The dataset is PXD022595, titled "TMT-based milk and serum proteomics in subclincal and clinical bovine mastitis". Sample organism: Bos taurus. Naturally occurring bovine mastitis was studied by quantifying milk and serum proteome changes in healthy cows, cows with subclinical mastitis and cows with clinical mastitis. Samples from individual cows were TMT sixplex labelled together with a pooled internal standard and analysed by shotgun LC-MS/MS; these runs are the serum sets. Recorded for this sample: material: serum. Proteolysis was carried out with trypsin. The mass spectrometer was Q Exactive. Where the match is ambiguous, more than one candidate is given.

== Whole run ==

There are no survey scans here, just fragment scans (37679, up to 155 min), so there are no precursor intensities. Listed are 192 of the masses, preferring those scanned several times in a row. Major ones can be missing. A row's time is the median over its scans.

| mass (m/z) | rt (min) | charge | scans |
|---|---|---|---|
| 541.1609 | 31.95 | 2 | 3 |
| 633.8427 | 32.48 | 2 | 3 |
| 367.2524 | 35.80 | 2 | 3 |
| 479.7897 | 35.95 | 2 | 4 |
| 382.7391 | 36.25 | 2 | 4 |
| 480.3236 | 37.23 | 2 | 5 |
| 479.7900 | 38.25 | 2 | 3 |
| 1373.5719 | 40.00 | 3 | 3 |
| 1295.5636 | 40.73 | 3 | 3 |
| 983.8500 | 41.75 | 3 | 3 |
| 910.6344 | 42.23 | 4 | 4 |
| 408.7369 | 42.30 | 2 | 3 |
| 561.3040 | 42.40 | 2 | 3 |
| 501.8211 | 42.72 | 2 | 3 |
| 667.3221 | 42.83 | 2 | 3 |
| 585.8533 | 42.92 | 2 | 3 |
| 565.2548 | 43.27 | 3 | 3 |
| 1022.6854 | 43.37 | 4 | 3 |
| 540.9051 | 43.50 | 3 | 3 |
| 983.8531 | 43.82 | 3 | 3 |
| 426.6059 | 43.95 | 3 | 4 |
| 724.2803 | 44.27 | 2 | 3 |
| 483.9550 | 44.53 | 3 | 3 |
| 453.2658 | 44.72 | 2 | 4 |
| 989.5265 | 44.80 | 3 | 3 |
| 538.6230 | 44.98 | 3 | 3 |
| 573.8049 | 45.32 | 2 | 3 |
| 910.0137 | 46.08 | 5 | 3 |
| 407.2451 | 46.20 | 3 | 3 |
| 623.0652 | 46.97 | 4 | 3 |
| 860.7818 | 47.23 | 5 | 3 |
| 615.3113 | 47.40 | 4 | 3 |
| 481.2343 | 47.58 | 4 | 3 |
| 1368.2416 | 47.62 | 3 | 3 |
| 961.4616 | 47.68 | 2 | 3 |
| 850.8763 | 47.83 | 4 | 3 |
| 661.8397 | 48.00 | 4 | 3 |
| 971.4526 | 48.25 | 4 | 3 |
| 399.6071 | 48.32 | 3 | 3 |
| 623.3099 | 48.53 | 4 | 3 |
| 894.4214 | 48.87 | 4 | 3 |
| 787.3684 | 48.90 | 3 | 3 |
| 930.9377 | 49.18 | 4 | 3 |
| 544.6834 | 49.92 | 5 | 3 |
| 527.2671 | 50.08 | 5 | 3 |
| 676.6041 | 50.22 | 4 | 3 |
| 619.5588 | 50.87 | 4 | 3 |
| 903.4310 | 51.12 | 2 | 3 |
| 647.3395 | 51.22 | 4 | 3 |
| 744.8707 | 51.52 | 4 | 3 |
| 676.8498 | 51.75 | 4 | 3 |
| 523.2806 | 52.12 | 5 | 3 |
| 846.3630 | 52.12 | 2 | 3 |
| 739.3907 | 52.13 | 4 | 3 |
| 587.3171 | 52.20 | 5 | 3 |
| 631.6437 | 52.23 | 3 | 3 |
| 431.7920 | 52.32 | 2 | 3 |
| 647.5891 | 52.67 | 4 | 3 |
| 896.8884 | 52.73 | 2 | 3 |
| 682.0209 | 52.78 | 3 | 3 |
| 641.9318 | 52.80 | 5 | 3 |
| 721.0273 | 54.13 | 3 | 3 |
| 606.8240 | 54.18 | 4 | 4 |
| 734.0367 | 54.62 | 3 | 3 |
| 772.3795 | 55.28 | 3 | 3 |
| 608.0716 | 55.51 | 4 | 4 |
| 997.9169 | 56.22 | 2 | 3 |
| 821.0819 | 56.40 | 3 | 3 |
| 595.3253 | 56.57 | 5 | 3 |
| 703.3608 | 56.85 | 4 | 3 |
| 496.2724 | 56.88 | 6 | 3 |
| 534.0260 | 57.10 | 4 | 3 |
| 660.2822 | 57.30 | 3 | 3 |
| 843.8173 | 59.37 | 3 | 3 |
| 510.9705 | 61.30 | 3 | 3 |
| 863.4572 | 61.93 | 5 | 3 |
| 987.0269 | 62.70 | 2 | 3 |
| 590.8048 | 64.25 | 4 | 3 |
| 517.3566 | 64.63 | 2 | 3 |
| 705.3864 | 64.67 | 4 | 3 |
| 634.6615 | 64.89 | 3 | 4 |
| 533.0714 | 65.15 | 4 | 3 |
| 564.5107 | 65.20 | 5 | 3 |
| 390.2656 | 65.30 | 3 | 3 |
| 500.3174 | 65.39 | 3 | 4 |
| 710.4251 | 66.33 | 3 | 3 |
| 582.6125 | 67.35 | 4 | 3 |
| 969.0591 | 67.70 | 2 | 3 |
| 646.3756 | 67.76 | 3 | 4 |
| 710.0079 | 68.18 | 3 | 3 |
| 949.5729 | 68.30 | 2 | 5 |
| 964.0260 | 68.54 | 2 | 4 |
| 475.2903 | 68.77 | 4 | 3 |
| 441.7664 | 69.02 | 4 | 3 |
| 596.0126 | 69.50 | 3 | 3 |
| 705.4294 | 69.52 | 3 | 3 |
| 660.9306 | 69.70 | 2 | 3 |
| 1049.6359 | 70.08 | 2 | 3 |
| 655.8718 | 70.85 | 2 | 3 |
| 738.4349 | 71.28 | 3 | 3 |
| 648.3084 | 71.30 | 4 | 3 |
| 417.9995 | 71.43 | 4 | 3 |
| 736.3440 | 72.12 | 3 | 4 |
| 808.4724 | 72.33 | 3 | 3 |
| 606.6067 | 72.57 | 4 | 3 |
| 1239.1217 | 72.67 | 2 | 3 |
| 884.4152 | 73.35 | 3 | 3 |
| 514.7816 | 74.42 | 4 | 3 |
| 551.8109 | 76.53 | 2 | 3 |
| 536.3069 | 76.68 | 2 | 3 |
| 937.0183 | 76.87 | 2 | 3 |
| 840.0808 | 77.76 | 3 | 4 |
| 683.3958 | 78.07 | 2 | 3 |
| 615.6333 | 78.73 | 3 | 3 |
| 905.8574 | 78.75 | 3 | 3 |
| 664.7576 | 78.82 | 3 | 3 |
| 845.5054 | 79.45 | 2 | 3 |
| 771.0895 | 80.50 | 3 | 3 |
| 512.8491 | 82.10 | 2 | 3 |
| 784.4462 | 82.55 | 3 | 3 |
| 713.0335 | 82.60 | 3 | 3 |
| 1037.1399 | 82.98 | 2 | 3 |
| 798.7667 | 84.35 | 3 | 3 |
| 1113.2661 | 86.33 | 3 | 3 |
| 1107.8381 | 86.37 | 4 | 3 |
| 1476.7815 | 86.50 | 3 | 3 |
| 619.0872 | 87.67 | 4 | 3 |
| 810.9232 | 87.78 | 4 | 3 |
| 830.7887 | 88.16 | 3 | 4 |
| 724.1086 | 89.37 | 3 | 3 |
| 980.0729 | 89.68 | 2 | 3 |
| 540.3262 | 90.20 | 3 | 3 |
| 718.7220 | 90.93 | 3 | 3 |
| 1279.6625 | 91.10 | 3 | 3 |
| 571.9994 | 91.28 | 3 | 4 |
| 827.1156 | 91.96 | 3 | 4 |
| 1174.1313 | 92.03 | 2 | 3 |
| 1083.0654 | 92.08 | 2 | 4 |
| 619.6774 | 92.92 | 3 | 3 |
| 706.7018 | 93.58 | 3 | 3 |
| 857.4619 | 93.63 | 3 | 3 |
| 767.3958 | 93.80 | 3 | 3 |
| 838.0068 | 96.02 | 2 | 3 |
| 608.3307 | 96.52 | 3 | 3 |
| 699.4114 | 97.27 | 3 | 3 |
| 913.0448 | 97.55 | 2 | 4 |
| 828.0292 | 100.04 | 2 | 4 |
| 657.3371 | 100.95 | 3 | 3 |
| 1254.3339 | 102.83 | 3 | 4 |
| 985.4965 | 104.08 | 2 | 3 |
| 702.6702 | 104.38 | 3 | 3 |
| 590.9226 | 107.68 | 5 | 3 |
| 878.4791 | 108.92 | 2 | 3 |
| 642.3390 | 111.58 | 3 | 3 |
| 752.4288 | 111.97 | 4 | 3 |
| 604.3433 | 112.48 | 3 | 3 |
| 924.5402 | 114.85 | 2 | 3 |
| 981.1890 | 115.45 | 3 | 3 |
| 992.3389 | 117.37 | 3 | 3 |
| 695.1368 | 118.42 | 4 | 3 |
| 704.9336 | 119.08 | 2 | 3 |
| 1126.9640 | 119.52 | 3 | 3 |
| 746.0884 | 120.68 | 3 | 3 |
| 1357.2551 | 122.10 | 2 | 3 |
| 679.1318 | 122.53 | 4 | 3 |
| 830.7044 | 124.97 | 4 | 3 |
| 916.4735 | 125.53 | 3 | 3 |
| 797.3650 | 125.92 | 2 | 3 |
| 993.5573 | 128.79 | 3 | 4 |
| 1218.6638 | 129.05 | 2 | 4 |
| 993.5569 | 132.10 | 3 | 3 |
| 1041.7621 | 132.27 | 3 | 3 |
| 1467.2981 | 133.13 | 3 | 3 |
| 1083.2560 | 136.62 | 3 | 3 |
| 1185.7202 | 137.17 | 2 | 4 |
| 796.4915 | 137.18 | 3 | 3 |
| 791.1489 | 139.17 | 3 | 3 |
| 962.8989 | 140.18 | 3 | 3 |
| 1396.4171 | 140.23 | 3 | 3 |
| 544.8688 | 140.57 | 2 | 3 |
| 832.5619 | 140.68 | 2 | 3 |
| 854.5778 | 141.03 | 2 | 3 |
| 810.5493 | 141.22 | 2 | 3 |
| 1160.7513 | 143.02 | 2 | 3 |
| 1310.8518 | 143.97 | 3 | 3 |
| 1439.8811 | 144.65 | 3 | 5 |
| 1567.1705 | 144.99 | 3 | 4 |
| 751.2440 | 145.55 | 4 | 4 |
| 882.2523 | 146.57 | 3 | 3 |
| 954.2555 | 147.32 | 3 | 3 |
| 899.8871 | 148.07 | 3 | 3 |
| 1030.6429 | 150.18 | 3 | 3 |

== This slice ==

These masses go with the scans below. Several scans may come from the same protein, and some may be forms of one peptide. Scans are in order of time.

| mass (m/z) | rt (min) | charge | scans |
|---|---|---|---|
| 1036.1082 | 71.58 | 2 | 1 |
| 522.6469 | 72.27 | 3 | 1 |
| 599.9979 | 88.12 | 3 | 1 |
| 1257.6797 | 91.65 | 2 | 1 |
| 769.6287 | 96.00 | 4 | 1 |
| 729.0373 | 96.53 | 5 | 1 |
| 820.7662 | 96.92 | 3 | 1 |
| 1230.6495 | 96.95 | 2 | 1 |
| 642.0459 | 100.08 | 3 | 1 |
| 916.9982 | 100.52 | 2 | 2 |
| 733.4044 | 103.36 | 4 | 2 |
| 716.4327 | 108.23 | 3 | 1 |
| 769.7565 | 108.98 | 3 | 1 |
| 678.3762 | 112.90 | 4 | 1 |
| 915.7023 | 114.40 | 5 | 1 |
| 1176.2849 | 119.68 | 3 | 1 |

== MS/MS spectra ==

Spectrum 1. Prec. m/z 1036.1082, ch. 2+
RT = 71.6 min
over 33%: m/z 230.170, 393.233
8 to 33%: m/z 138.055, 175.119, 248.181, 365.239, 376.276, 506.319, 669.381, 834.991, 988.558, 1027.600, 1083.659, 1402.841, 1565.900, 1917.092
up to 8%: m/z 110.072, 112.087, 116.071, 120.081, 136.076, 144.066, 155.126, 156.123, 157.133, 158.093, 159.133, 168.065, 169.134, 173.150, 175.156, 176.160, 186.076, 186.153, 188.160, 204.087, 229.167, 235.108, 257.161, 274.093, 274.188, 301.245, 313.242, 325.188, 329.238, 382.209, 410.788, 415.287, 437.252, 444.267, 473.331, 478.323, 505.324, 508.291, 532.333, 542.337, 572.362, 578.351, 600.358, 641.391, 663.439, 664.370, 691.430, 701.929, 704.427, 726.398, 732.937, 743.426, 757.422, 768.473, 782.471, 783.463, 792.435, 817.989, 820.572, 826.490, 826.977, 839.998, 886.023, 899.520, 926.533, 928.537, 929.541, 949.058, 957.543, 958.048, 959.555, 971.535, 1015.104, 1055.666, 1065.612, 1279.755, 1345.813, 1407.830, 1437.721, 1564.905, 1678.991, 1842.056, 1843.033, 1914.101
Ion assignments: 175.119 [y1], 274.188 [y2], 437.252 [y3], 508.291 [y4], 664.370 [y6], 792.435 [y7], 988.558 [y9], 1345.813 [y10], 1402.841 [y11], 701.929 [y11^2+], 1565.900 [y12], 783.463 [y12^2+], 1678.991 [y13], 839.998 [y13^2+], 393.233 [b1], 506.319 [b2], 669.381 [b3], 726.398 [b4], 1083.659 [b5], 1407.830 [b8], 704.427 [b8^2+], 732.937 [b9^2+], 782.471 [b10^2+], 817.989 [b11^2+], 899.520 [b12^2+], 949.058 [b13^2+], 158.093 [y1-NH3], 257.161 [y2-NH3], 971.535 [y9-NH3], 365.239 [a1], 478.323 [a2], 641.391 [a3], 1055.666 [a5], 1027.600 [precursor-NH3^2+], 235.108 [internal-AY], 325.188 [internal-PVQ], 382.209 [internal-PVQG], 415.287 [internal-GK(+229.16)], 578.351 [internal-YGK(+229.16)], 691.430 [internal-IYGK(+229.16)], 112.087 [imm R-NH3], 136.076 [imm Y], 230.170 [intact tag]
Hits:
  (+229.16)-YIYGK(+229.16)PVQGVAYVR (high, 99%)
From: Complement C4 (C4, P01030)

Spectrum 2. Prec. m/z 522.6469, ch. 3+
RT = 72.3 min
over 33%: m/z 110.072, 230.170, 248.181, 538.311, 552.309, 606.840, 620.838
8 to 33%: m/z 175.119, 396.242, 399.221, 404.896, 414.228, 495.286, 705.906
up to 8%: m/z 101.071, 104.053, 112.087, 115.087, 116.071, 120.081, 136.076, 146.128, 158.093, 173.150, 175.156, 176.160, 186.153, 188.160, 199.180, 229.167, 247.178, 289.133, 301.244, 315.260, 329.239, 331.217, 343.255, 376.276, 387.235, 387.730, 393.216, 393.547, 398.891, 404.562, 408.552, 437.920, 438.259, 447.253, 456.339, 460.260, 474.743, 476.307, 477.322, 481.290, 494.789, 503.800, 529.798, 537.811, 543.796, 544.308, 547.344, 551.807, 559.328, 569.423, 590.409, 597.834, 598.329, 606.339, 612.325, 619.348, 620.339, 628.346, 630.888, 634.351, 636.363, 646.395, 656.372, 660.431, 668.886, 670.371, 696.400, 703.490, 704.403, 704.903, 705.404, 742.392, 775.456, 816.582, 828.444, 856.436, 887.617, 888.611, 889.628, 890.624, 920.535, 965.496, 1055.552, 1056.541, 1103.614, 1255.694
Ion assignments: 175.119 [y1], 396.242 [y4^2+], 619.348 [y8^2+], 329.239 [b1], 476.307 [b2], 547.344 [b3], 660.431 [b4], 775.456 [b5], 630.888 [b7^2+], 158.093 [y1-NH3], 289.133 [y2-NH3], 646.395 [y3-NH3], 387.730 [y4-NH3^2+], 301.244 [a1], 101.071 [imm Q], 104.053 [imm M], 112.087 [imm R-NH3], 120.081 [imm F], 230.170 [intact tag]
Hits:
  (+229.16)-VFALDQK(+229.16)MR (medium, 80%)
  anything else (very low, 20%)
From: Complement C4 (C4, P01030), if the peptide is right

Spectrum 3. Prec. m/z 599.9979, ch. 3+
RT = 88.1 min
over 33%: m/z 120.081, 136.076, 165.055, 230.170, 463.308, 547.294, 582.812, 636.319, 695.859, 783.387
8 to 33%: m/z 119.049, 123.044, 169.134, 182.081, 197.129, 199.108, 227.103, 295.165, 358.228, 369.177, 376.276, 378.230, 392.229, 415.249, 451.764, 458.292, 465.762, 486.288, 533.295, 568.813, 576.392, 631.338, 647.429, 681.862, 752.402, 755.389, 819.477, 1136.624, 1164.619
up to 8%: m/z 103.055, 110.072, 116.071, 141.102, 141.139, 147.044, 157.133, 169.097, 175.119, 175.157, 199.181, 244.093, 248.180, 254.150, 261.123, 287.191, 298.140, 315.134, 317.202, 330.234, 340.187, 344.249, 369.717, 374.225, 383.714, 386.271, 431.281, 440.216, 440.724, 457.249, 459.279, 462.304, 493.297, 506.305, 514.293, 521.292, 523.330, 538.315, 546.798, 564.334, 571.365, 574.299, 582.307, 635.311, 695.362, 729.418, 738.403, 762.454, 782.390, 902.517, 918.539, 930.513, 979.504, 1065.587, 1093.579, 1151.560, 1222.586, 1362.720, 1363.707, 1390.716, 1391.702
Ion assignments: 376.276 [y1], 463.308 [y2], 576.392 [y3], 647.429 [y4], 762.454 [y5], 819.477 [y6], 918.539 [y7], 287.191 [b1], 374.225 [b2], 521.292 [b3], 636.319 [b4], 783.387 [b5], 979.504 [b7], 1151.560 [b9], 1222.586 [b10], 493.297 [a3], 755.389 [a5], 244.093 [internal-GDA], 254.150 [internal-PVG], 369.177 [internal-PVGD], 440.216 [internal-PVGDA], 120.081 [imm F], 230.170 [intact tag]
Hits:
  (+229.16)-GSFDFPVGDAISK(+229.16) (high, 99%)
From: Complement C4 (C4, P01030)

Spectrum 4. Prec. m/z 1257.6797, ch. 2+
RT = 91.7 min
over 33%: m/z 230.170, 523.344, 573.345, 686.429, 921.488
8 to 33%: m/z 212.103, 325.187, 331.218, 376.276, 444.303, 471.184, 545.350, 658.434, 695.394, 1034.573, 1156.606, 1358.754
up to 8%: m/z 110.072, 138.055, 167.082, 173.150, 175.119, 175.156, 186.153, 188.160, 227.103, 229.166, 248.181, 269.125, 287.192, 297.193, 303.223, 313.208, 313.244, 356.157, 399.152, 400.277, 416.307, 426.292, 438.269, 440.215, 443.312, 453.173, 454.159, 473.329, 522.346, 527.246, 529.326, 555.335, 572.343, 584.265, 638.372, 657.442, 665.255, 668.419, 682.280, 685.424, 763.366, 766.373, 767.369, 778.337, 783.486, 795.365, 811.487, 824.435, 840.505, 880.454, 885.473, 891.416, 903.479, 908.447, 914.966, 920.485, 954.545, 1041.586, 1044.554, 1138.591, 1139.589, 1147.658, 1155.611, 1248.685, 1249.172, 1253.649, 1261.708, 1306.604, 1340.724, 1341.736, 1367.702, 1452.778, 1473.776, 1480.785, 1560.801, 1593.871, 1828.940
Ion assignments: 376.276 [y1], 523.344 [y2], 638.372 [y3], 695.394 [y4], 824.435 [y5], 921.488 [y6], 1034.573 [y7], 1147.658 [y8], 1261.708 [y9], 1358.754 [y10], 1473.776 [y11], 1560.801 [y12], 1828.940 [y15], 914.966 [y15^2+], 331.218 [b1], 444.303 [b2], 573.345 [b3], 686.429 [b4], 783.486 [b5], 840.505 [b6], 954.545 [b7], 1041.586 [b8], 1156.606 [b9], 1253.649 [b10], 1367.702 [b11], 1480.785 [b12], 1593.871 [b13], 903.479 [y6-H2O], 1341.736 [y10-NH3], 426.292 [b2-H2O], 555.335 [b3-H2O], 668.419 [b4-H2O], 1138.591 [b9-H2O], 1139.589 [b9-NH3], 303.223 [a1], 416.307 [a2], 545.350 [a3], 658.434 [a4], 1248.685 [precursor-H2O^2+], 1249.172 [precursor-NH3^2+], 212.103 [internal-PN], 227.103 [internal-PE], 269.125 [internal-PGN], 325.187 [internal-PNI], 356.157 [internal-PGNS], 399.152 [internal-PEGD], 438.269 [internal-PNII], 440.215 [internal-DPNI], 471.184 [internal-PGNSD], 230.170 [intact tag]
Hits:
  (+229.16)-TLEIPGNSDPNIIPEGDFK(+229.16) (high, 99%)
From: Complement C4 (C4, P01030)

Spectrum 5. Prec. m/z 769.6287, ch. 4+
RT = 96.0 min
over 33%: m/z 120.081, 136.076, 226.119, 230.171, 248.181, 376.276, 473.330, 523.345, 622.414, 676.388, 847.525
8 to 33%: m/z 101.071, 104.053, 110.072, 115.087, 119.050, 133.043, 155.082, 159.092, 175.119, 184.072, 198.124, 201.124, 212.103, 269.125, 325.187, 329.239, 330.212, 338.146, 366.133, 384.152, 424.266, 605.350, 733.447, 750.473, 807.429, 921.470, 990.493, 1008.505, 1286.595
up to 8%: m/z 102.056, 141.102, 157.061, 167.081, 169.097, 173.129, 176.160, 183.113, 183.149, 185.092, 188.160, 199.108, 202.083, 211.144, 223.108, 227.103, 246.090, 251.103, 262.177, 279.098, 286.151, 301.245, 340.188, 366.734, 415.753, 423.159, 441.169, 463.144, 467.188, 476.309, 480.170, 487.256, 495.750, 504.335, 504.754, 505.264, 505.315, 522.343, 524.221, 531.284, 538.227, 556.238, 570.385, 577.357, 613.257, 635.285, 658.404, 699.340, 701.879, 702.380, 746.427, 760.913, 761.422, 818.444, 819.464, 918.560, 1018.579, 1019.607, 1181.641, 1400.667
Ion assignments: 376.276 [y1], 523.345 [y2], 262.177 [y2^2+], 622.414 [y3], 750.473 [y4], 847.525 [y5], 424.266 [y5^2+], 918.560 [y6], 1019.607 [y7], 701.879 [y12^2+], 329.239 [b1], 476.309 [b2], 605.350 [b3], 676.388 [b4], 807.429 [b5], 921.470 [b6], 1008.505 [b7], 1286.595 [b9], 733.447 [y4-NH3], 415.753 [y5-NH3^2+], 990.493 [b7-H2O], 301.245 [a1], 577.357 [a3], 141.102 [internal-AP-CO], 155.082 [internal-GP], 169.097 [internal-AP], 184.072 [internal-NS-H2O], 198.124 [internal-PQ-CO], 202.083 [internal-NS], 212.103 [internal-GPG], 223.108 [internal-SY-CO], 226.119 [internal-PQ], 246.090 [internal-MN], 251.103 [internal-SY], 269.125 [internal-GPGG], 279.098 [internal-YD], 325.187 [internal-PQV], 366.133 [internal-SYD], 384.152 [internal-PGGGD], 480.170 [internal-NSYD], 101.071 [imm Q], 102.056 [imm E], 104.053 [imm M], 120.081 [imm F], 133.043 [imm C(cam)], 136.076 [imm Y], 230.171 [intact tag], 702.380 [y12^2+ iso1]
Hits:
  (+229.16)-VFEAMNSYDLGC(+57.02)GPGGGDTAPQVFK(+229.16) (high, 99%)
From: Complement C4 (C4, P01030)

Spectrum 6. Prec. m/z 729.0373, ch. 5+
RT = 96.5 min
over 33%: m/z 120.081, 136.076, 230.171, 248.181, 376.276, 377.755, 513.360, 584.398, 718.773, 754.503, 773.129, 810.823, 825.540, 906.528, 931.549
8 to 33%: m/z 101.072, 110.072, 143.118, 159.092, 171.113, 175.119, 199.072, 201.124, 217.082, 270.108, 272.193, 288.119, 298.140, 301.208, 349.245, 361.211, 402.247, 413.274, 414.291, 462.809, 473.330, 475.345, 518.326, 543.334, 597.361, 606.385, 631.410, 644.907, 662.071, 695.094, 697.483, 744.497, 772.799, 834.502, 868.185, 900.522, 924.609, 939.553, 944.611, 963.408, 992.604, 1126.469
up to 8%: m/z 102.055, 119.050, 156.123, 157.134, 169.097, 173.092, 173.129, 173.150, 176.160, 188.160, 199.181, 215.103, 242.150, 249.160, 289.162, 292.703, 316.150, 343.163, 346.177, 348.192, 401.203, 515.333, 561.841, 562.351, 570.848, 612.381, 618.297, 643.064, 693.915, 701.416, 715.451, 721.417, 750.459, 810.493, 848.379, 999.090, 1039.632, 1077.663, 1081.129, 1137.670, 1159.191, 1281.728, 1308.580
Ion assignments: 376.276 [y1], 475.345 [y2], 606.385 [y3], 721.417 [y4], 361.211 [y4^2+], 834.502 [y5], 931.549 [y6], 644.907 [y7^2+], 643.064 [y11^3+], 992.604 [y12^2+], 662.071 [y12^3+], 695.094 [y13^3+], 1077.663 [y14^2+], 718.773 [y14^3+], 1159.191 [y15^2+], 773.129 [y15^3+], 810.823 [y16^3+], 868.185 [y18^3+], 906.528 [y19^3+], 939.553 [y20^3+], 301.208 [b1], 414.291 [b2], 513.360 [b3], 584.398 [b4], 697.483 [b5], 754.503 [b6], 825.540 [b7], 924.609 [b8], 1039.632 [b9], 143.118 [internal-VA-CO], 171.113 [internal-VA], 173.092 [internal-TA], 199.072 [internal-DT-H2O], 215.103 [internal-VD], 217.082 [internal-DT], 242.150 [internal-ALG], 270.108 [internal-DTA-H2O], 288.119 [internal-DTA], 298.140 [internal-VDT-H2O], 316.150 [internal-VDT], 343.163 [internal-GAVD], 348.192 [internal-ALY], 401.203 [internal-DTAL], 110.072 [imm H], 136.076 [imm Y], 230.171 [intact tag]
Hits:
  (+229.16)-ALVALGAVDTALYAVGGK(+229.16)SHK(+229.16)PLDMVK(+229.16) (high, 99%)
From: Complement C4 (C4, P01030)

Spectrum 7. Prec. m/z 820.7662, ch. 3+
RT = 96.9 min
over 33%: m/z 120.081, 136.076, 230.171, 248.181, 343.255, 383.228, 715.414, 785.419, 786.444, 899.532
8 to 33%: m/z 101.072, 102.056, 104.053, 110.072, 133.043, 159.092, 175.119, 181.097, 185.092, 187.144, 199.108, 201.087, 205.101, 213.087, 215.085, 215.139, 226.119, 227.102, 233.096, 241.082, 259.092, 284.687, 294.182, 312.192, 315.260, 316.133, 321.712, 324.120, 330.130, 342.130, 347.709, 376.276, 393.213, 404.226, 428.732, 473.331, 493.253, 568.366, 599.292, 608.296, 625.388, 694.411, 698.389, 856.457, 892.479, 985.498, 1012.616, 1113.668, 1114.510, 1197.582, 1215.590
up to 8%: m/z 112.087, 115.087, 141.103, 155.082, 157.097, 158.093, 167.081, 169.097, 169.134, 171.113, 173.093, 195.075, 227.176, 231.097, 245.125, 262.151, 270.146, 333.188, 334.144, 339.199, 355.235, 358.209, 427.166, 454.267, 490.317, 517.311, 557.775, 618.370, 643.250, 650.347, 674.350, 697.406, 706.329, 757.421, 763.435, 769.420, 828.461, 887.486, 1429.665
Ion assignments: 175.119 [y1], 262.151 [y2], 333.188 [y3], 404.226 [y4], 517.311 [y5], 715.414 [y7], 358.209 [y7^2+], 786.444 [y8], 899.532 [y9], 1012.616 [y10], 1113.668 [y11], 343.255 [b1], 568.366 [b3], 625.388 [b4], 785.419 [b5], 158.093 [y1-NH3], 245.125 [y2-NH3], 697.406 [y7-H2O], 698.389 [y7-NH3], 769.420 [y8-NH3], 315.260 [a1], 757.421 [a5], 270.146 [internal-APT], 294.182 [internal-PTL-H2O], 312.192 [internal-PTL], 383.228 [internal-LAPT], 454.267 [internal-PTLAA], 101.072 [imm Q], 102.056 [imm E], 104.053 [imm M], 112.087 [imm R-NH3], 133.043 [imm C(cam)], 230.171 [intact tag]
Hits:
  (+229.16)-LPQGC(+57.02)GEQTM(+15.99)TLLAPTLAASR (high, 99%)
From: a variant or close relative of Complement C4 (C4, P01030)

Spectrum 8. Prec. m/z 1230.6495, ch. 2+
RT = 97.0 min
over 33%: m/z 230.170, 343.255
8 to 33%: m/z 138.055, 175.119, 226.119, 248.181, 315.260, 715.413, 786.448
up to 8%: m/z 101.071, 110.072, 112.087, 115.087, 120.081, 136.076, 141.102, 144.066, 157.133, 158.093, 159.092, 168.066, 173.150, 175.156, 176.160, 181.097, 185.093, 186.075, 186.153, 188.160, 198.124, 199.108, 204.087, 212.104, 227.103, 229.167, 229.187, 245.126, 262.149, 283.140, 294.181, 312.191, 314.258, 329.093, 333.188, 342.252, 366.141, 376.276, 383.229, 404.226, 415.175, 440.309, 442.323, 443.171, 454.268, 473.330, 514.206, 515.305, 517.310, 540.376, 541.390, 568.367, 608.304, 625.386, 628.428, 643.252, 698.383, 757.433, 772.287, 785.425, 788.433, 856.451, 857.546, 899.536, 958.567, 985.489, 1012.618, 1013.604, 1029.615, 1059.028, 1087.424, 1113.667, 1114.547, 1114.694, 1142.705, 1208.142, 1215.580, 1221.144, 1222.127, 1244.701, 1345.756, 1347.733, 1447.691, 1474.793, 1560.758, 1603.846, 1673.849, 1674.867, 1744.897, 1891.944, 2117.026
Same neutral mass as scan 7, in a different charge state and at about the same time. Shared peaks include that scan's y3, y4, y5, y7, y8, y9, y10 and y11.
Ion assignments: 175.119 [y1], 262.149 [y2], 333.188 [y3], 404.226 [y4], 517.310 [y5], 715.413 [y7], 786.448 [y8], 899.536 [y9], 1012.618 [y10], 1113.667 [y11], 343.255 [b1], 440.309 [b2], 568.367 [b3], 625.386 [b4], 785.425 [b5], 158.093 [y1-NH3], 245.126 [y2-NH3], 698.383 [y7-NH3], 315.260 [a1], 540.376 [a3], 1222.127 [precursor-NH3^2+], 283.140 [internal-PQG], 294.181 [internal-PTL-H2O], 312.191 [internal-PTL], 383.229 [internal-LAPT], 443.171 [internal-PQGC(+57.02)], 454.268 [internal-PTLAA], 101.071 [imm Q], 112.087 [imm R-NH3], 230.170 [intact tag]
Hits:
  (+229.16)-LPQGC(+57.02)GEQTM(+15.99)TLLAPTLAASR (high, 99%)
From: a variant or close relative of Complement C4 (C4, P01030)

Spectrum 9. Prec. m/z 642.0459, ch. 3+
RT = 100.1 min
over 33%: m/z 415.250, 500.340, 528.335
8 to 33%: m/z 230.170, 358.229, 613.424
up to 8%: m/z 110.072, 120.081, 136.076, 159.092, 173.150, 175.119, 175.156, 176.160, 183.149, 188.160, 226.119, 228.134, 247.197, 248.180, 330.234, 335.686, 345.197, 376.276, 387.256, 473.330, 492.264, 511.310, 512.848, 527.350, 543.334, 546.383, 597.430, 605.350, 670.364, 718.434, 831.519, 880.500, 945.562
Ion assignments: 175.119 [y1], 670.364 [y6], 335.686 [y6^2+], 880.500 [y8], 345.197 [b1], 492.264 [b2], 605.350 [b3], 718.434 [b4], 831.519 [b5], 945.562 [b6], 120.081 [imm F], 230.170 [intact tag]
Hits:
  (+229.16)-DFILLNVPIPQAQAR (fairly high, 90%)
From: Complement C4 (C4, P01030)

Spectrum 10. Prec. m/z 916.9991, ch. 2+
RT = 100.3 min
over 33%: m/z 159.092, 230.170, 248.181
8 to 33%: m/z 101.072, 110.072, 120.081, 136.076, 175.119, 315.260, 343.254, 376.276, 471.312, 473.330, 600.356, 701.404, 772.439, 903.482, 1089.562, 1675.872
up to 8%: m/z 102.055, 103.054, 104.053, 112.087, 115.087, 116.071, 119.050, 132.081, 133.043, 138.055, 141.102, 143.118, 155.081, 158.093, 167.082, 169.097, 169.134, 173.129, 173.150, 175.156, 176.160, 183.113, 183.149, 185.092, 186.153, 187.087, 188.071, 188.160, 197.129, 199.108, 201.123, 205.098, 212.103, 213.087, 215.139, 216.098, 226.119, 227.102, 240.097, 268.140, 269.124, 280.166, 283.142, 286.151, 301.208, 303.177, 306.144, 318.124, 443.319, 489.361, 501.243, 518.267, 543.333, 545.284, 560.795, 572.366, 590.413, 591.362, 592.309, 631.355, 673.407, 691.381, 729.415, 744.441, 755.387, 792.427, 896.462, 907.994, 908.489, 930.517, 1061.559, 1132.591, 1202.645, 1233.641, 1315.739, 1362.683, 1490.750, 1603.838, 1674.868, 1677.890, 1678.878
Ion assignments: 175.119 [y1], 303.177 [y2], 518.267 [y4], 631.355 [y5], 744.441 [y6], 930.517 [y7], 1061.559 [y8], 1132.591 [y9], 1233.641 [y10], 1362.683 [y11], 1490.750 [y12], 343.254 [b1], 471.312 [b2], 600.356 [b3], 701.404 [b4], 772.439 [b5], 903.482 [b6], 1089.562 [b7], 1202.645 [b8], 1315.739 [b9], 158.093 [y1-NH3], 286.151 [y2-NH3], 501.243 [y4-NH3], 315.260 [a1], 443.319 [a2], 572.366 [a3], 673.407 [a4], 907.994 [precursor-H2O^2+], 908.489 [precursor-NH3^2+], 101.072 [imm Q], 102.055 [imm E], 104.053 [imm M], 112.087 [imm R-NH3], 159.092 [imm W], 230.170 [intact tag]
Hits:
  (+229.16)-LQETAMWLLSQQR (high, 99%)
From: a variant or close relative of Complement C4 (C4, P01030)

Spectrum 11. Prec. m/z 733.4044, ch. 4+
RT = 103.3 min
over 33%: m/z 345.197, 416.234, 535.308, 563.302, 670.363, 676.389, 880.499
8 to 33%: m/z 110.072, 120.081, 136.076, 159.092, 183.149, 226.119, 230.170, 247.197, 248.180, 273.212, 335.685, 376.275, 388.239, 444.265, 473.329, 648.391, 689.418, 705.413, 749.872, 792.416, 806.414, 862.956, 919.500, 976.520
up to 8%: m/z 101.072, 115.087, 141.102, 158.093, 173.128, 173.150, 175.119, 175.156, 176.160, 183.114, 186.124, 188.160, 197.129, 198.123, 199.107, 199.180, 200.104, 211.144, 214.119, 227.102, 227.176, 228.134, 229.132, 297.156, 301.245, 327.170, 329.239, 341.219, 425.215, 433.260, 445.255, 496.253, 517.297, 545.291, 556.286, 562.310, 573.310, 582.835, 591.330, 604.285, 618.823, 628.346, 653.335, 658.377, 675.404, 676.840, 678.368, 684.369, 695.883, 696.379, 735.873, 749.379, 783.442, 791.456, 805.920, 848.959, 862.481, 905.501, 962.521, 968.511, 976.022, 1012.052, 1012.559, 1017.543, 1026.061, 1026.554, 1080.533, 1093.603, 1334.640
Against scan 9, the neutral mass is about 1006.47 Da heavier. The peaks in common include that scan's y1, y6, y6^2+ and y8.
Ion assignments: 175.119 [y1], 445.255 [y4], 573.310 [y5], 670.363 [y6], 335.685 [y6^2+], 783.442 [y7], 880.499 [y8], 1093.603 [y10], 329.239 [b1], 444.265 [b2], 591.330 [b3], 678.368 [b4], 791.456 [b5], 1080.533 [b8], 618.823 [b9^2+], 749.872 [b11^2+], 806.414 [b12^2+], 862.956 [b13^2+], 919.500 [b14^2+], 976.520 [b15^2+], 1026.061 [b16^2+], 158.093 [y1-NH3], 229.132 [y2-NH3], 556.286 [y5-NH3], 653.335 [y6-NH3], 327.170 [y6-NH3^2+], 1334.640 [b10-NH3], 1017.543 [b16-NH3^2+], 301.245 [a1], 297.156 [internal-PQA], 341.219 [internal-LLN], 425.215 [internal-PQAQ], 496.253 [internal-PQAQA], 101.072 [imm Q], 120.081 [imm F], 230.170 [intact tag], 1026.554 [b16^2+ iso1]
Hits:
  (+229.16)-VDFSLSSDRDFILLNVPIPQAQAR (high, 99%)
From: Complement C4 (C4, P01030)

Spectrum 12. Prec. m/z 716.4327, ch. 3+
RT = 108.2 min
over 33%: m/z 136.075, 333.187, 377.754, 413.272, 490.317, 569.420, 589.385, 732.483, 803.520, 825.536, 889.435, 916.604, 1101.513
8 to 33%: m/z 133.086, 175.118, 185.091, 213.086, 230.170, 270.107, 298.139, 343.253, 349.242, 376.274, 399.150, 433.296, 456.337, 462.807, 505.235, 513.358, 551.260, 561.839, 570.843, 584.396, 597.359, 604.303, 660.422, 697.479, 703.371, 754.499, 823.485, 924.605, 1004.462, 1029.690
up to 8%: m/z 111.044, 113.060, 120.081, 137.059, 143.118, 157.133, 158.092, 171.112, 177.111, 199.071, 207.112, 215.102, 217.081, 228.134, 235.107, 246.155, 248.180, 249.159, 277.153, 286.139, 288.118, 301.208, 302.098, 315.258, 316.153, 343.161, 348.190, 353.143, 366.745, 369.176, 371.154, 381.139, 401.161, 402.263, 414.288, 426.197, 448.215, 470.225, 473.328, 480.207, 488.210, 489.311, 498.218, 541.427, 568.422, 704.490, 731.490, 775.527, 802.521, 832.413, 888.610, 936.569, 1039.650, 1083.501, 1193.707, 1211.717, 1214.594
Compared with scan 6, the neutral mass is about 1493.87 Da lighter. The peaks in common include that scan's b2, b3, b4, b5, b6, b7, b8 and y1.
Ion assignments: 376.274 [y1], 433.296 [y2], 490.317 [y3], 589.385 [y4], 660.422 [y5], 823.485 [y6], 936.569 [y7], 301.208 [b1], 414.288 [b2], 513.358 [b3], 584.396 [b4], 697.479 [b5], 754.499 [b6], 825.536 [b7], 924.605 [b8], 1211.717 [b11], 1193.707 [b11-H2O], 228.134 [internal-GAV], 270.107 [internal-DTA-H2O], 286.139 [internal-AVD], 288.118 [internal-DTA], 343.161 [internal-GAVD], 348.190 [internal-ALY], 136.075 [imm Y], 230.170 [intact tag]
Hits:
  (+229.16)-ALVALGAVDTALYAVGGK(+229.16) (high, 99%)
From: Complement C4 (C4, P01030)

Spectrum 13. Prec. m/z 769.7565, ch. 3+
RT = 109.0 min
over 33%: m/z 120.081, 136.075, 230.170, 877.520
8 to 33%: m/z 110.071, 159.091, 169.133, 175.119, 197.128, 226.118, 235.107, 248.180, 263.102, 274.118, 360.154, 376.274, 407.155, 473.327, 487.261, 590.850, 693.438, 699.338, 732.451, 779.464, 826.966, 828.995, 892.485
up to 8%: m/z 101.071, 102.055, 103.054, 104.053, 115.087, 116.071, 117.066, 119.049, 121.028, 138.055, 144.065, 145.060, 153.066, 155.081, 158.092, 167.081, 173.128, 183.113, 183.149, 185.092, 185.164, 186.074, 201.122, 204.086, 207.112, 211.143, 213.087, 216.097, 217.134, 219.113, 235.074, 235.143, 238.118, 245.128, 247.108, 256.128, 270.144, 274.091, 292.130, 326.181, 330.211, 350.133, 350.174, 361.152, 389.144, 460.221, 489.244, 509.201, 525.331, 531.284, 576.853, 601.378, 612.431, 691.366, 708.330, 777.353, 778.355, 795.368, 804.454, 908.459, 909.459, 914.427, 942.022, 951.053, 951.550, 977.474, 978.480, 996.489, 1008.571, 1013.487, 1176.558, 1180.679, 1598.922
Ion assignments: 175.119 [y1], 531.284 [y4], 601.378 [y8^2+], 693.438 [y10^2+], 779.464 [y12^2+], 828.995 [y13^2+], 877.520 [y14^2+], 951.053 [y15^2+], 1008.571 [y16^2+], 145.060 [b2], 292.130 [b3], 407.155 [b4], 158.092 [y1-NH3], 274.118 [b3-H2O], 389.144 [b4-H2O], 117.066 [a2], 350.133 [internal-SFD], 360.154 [internal-DFP], 101.071 [imm Q], 102.055 [imm E], 120.081 [imm F], 230.170 [intact tag], 951.550 [y15^2+ iso1]
Hits:
  GSFDFPVGDAISK(+229.16)ILQVER (high, 99%)
From: Complement C4 (C4, P01030)

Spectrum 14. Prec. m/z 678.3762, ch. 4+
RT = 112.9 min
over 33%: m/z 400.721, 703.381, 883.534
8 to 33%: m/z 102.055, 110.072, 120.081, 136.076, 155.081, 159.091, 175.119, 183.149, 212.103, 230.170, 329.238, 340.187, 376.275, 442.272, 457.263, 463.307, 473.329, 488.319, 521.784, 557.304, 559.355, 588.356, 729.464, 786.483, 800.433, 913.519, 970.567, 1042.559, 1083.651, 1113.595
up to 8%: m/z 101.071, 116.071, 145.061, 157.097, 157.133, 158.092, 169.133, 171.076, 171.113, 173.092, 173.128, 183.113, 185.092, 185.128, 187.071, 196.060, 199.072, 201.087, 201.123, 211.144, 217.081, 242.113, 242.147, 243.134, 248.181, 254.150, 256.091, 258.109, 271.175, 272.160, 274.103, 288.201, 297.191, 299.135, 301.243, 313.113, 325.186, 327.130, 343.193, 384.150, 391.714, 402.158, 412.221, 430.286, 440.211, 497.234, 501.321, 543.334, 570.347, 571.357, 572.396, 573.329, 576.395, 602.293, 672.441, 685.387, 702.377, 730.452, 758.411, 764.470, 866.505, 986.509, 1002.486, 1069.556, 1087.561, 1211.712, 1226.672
Ion assignments: 175.119 [y1], 288.201 [y2], 488.319 [y4], 559.355 [y5], 672.441 [y6], 729.464 [y7], 786.483 [y8], 883.534 [y9], 442.272 [y9^2+], 970.567 [y10], 1083.651 [y11], 1211.712 [y13], 329.238 [b1], 430.286 [b2], 501.321 [b3], 588.356 [b4], 703.381 [b5], 800.433 [b6], 913.519 [b7], 1042.559 [b8], 1113.595 [b9], 1226.672 [b10], 158.092 [y1-NH3], 271.175 [y2-NH3], 866.505 [y9-NH3], 570.347 [b4-H2O], 301.243 [a1], 473.329 [a3], 145.061 [internal-GS], 155.081 [internal-PG], 157.097 [internal-SP-CO], 157.133 [internal-AL-CO], 171.113 [internal-LG], 173.092 [internal-TA], 173.128 [internal-LS-CO], 183.113 [internal-LS-H2O], 183.149 [internal-PL-CO], 185.092 [internal-SP], 185.128 [internal-AL], 187.071 [internal-EG], 199.072 [internal-SE-H2O], 201.087 [internal-EA], 201.123 [internal-LS], 211.144 [internal-PL], 212.103 [internal-PGG], 217.081 [internal-SE], 242.113 [internal-SPG], 242.147 [internal-ALG], 243.134 [internal-LE], 254.150 [internal-ALS-H2O], 256.091 [internal-ASD-H2O], 258.109 [internal-EGA], 272.160 [internal-ALS], 274.103 [internal-ASD], 299.135 [internal-SPGG], 325.186 [internal-PGGL], 340.187 [internal-PLE], 102.055 [imm E], 230.170 [intact tag]
Hits:
  (+229.16)-VTASDPLEALGSEGALSPGGLASLLR (high, 99%)
From: Complement C4 (C4, P01030)

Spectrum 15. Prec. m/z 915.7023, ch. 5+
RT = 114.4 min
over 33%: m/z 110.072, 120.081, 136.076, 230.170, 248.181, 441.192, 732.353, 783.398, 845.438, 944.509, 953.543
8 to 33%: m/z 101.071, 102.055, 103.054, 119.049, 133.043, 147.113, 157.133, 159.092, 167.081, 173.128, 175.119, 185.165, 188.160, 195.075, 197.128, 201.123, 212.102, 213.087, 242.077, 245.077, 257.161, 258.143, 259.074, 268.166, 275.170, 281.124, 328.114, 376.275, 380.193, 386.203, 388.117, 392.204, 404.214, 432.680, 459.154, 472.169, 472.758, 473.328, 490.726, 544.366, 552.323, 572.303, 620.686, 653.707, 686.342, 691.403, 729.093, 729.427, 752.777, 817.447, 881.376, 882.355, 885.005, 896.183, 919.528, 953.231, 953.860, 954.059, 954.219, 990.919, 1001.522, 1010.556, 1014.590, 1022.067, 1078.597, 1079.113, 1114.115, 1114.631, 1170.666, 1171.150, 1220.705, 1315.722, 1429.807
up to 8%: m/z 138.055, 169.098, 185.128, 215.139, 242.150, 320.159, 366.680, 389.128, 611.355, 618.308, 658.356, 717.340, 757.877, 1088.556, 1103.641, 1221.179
Ion assignments: 175.119 [y1], 1103.641 [y7], 552.323 [y7^2+], 1315.722 [y9], 658.356 [y9^2+], 885.005 [y14^2+], 953.543 [y15^2+], 1022.067 [y16^2+], 1078.597 [y17^2+], 1114.115 [y18^2+], 1170.666 [y19^2+], 919.528 [y23^3+], 953.231 [y24^3+], 990.919 [y25^3+], 1014.590 [y26^3+], 618.308 [b3], 732.353 [b5], 845.438 [b6], 944.509 [b7], 1001.522 [b8], 1088.556 [b9], 817.447 [a6], 242.150 [internal-GLA], 320.159 [internal-TAF], 389.128 [internal-GSDE], 101.071 [imm Q], 102.055 [imm E], 110.072 [imm H], 120.081 [imm F], 230.170 [intact tag]
Hits:
  (+229.16)-EMQGGLVGSDETVALTAFVVIALHHGLAVLPDK(+229.16)NSEQLR as its M+1 isotope (high, 99%)
From: Complement C4 (C4, P01030)

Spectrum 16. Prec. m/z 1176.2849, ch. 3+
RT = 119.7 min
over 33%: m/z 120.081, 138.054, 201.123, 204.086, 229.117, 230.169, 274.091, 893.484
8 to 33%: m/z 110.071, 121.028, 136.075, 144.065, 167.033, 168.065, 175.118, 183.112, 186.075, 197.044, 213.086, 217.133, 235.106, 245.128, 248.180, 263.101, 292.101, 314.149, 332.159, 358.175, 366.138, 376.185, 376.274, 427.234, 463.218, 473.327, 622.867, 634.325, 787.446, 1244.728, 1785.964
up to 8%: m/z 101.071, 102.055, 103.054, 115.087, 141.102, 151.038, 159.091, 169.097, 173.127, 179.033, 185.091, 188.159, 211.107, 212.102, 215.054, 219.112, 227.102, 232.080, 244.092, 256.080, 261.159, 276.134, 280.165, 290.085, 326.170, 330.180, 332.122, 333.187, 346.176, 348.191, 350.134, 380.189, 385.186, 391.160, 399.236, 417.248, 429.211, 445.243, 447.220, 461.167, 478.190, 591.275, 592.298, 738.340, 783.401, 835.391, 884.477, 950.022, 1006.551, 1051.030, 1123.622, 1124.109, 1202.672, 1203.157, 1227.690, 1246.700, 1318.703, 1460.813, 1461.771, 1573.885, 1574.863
Ion assignments: 175.118 [y1], 333.187 [y3], 1244.728 [y9], 622.867 [y9^2+], 1460.813 [y11], 1573.885 [y12], 787.446 [y12^2+], 1785.964 [y14], 893.484 [y14^2+], 950.022 [y15^2+], 1123.622 [y18^2+], 1318.703 [y21^2+], 229.117 [b2], 376.185 [b3], 447.220 [b4], 1227.690 [y9-NH3], 884.477 [y14-H2O^2+], 211.107 [b2-H2O], 358.175 [b3-H2O], 429.211 [b4-H2O], 102.055 [a1], 201.123 [a2], 348.191 [a3], 314.149 [internal-PFS-H2O], 326.170 [internal-IPD], 332.122 [internal-DSF-H2O], 332.159 [internal-PFS], 350.134 [internal-DSF], 391.160 [internal-FQD], 445.243 [internal-PFSI], 463.218 [internal-DSFL], 478.190 [internal-FQDS], 101.071 [imm Q], 120.081 [imm F], 159.091 [imm W], 230.169 [intact tag]
Hits:
  EVFAPFSIFQDSFLIPDISEPGTWK(+229.16)ISAR (fairly high, 90%)
From: Complement C4 (C4, P01030)

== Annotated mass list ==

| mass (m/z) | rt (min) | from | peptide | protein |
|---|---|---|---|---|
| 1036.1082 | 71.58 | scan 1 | (+229.16)-YIYGK(+229.16)PVQGVAYVR | C4 |
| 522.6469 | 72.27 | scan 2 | (+229.16)-VFALDQK(+229.16)MR (uncertain) | C4, if the peptide is right |
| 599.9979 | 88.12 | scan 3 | (+229.16)-GSFDFPVGDAISK(+229.16) | C4 |
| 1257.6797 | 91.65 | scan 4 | (+229.16)-TLEIPGNSDPNIIPEGDFK(+229.16) | C4 |
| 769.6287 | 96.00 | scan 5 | (+229.16)-VFEAMNSYDLGC(+57.02)GPGGGDTAPQVFK(+229.16) | C4 |
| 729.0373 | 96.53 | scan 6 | (+229.16)-ALVALGAVDTALYAVGGK(+229.16)SHK(+229.16)PLDMVK(+229.16) | C4 |
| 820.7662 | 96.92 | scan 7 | (+229.16)-LPQGC(+57.02)GEQTM(+15.99)TLLAPTLAASR | a variant or close relative of C4 |
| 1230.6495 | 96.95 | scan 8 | (+229.16)-LPQGC(+57.02)GEQTM(+15.99)TLLAPTLAASR | a variant or close relative of C4 |
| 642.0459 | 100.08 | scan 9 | (+229.16)-DFILLNVPIPQAQAR | C4 |
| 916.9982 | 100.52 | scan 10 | (+229.16)-LQETAMWLLSQQR | a variant or close relative of C4 |
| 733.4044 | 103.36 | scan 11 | (+229.16)-VDFSLSSDRDFILLNVPIPQAQAR | C4 |
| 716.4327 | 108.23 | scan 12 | (+229.16)-ALVALGAVDTALYAVGGK(+229.16) | C4 |
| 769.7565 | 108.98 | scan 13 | GSFDFPVGDAISK(+229.16)ILQVER | C4 |
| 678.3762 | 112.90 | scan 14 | (+229.16)-VTASDPLEALGSEGALSPGGLASLLR | C4 |
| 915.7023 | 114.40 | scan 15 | (+229.16)-EMQGGLVGSDETVALTAFVVIALHHGLAVLPDK(+229.16)NSEQLR as its M+1 isotope | C4 |
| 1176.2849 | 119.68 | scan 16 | EVFAPFSIFQDSFLIPDISEPGTWK(+229.16)ISAR | C4 |

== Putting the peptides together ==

- Scans 1, 3, 4, 5, 6, 7, 8, 9, 10, 11, 12, 13, 14, 15 and 16: 14 peptides of Complement C4 (C4, P01030) or of its close relatives. Scan 2 may belong here too.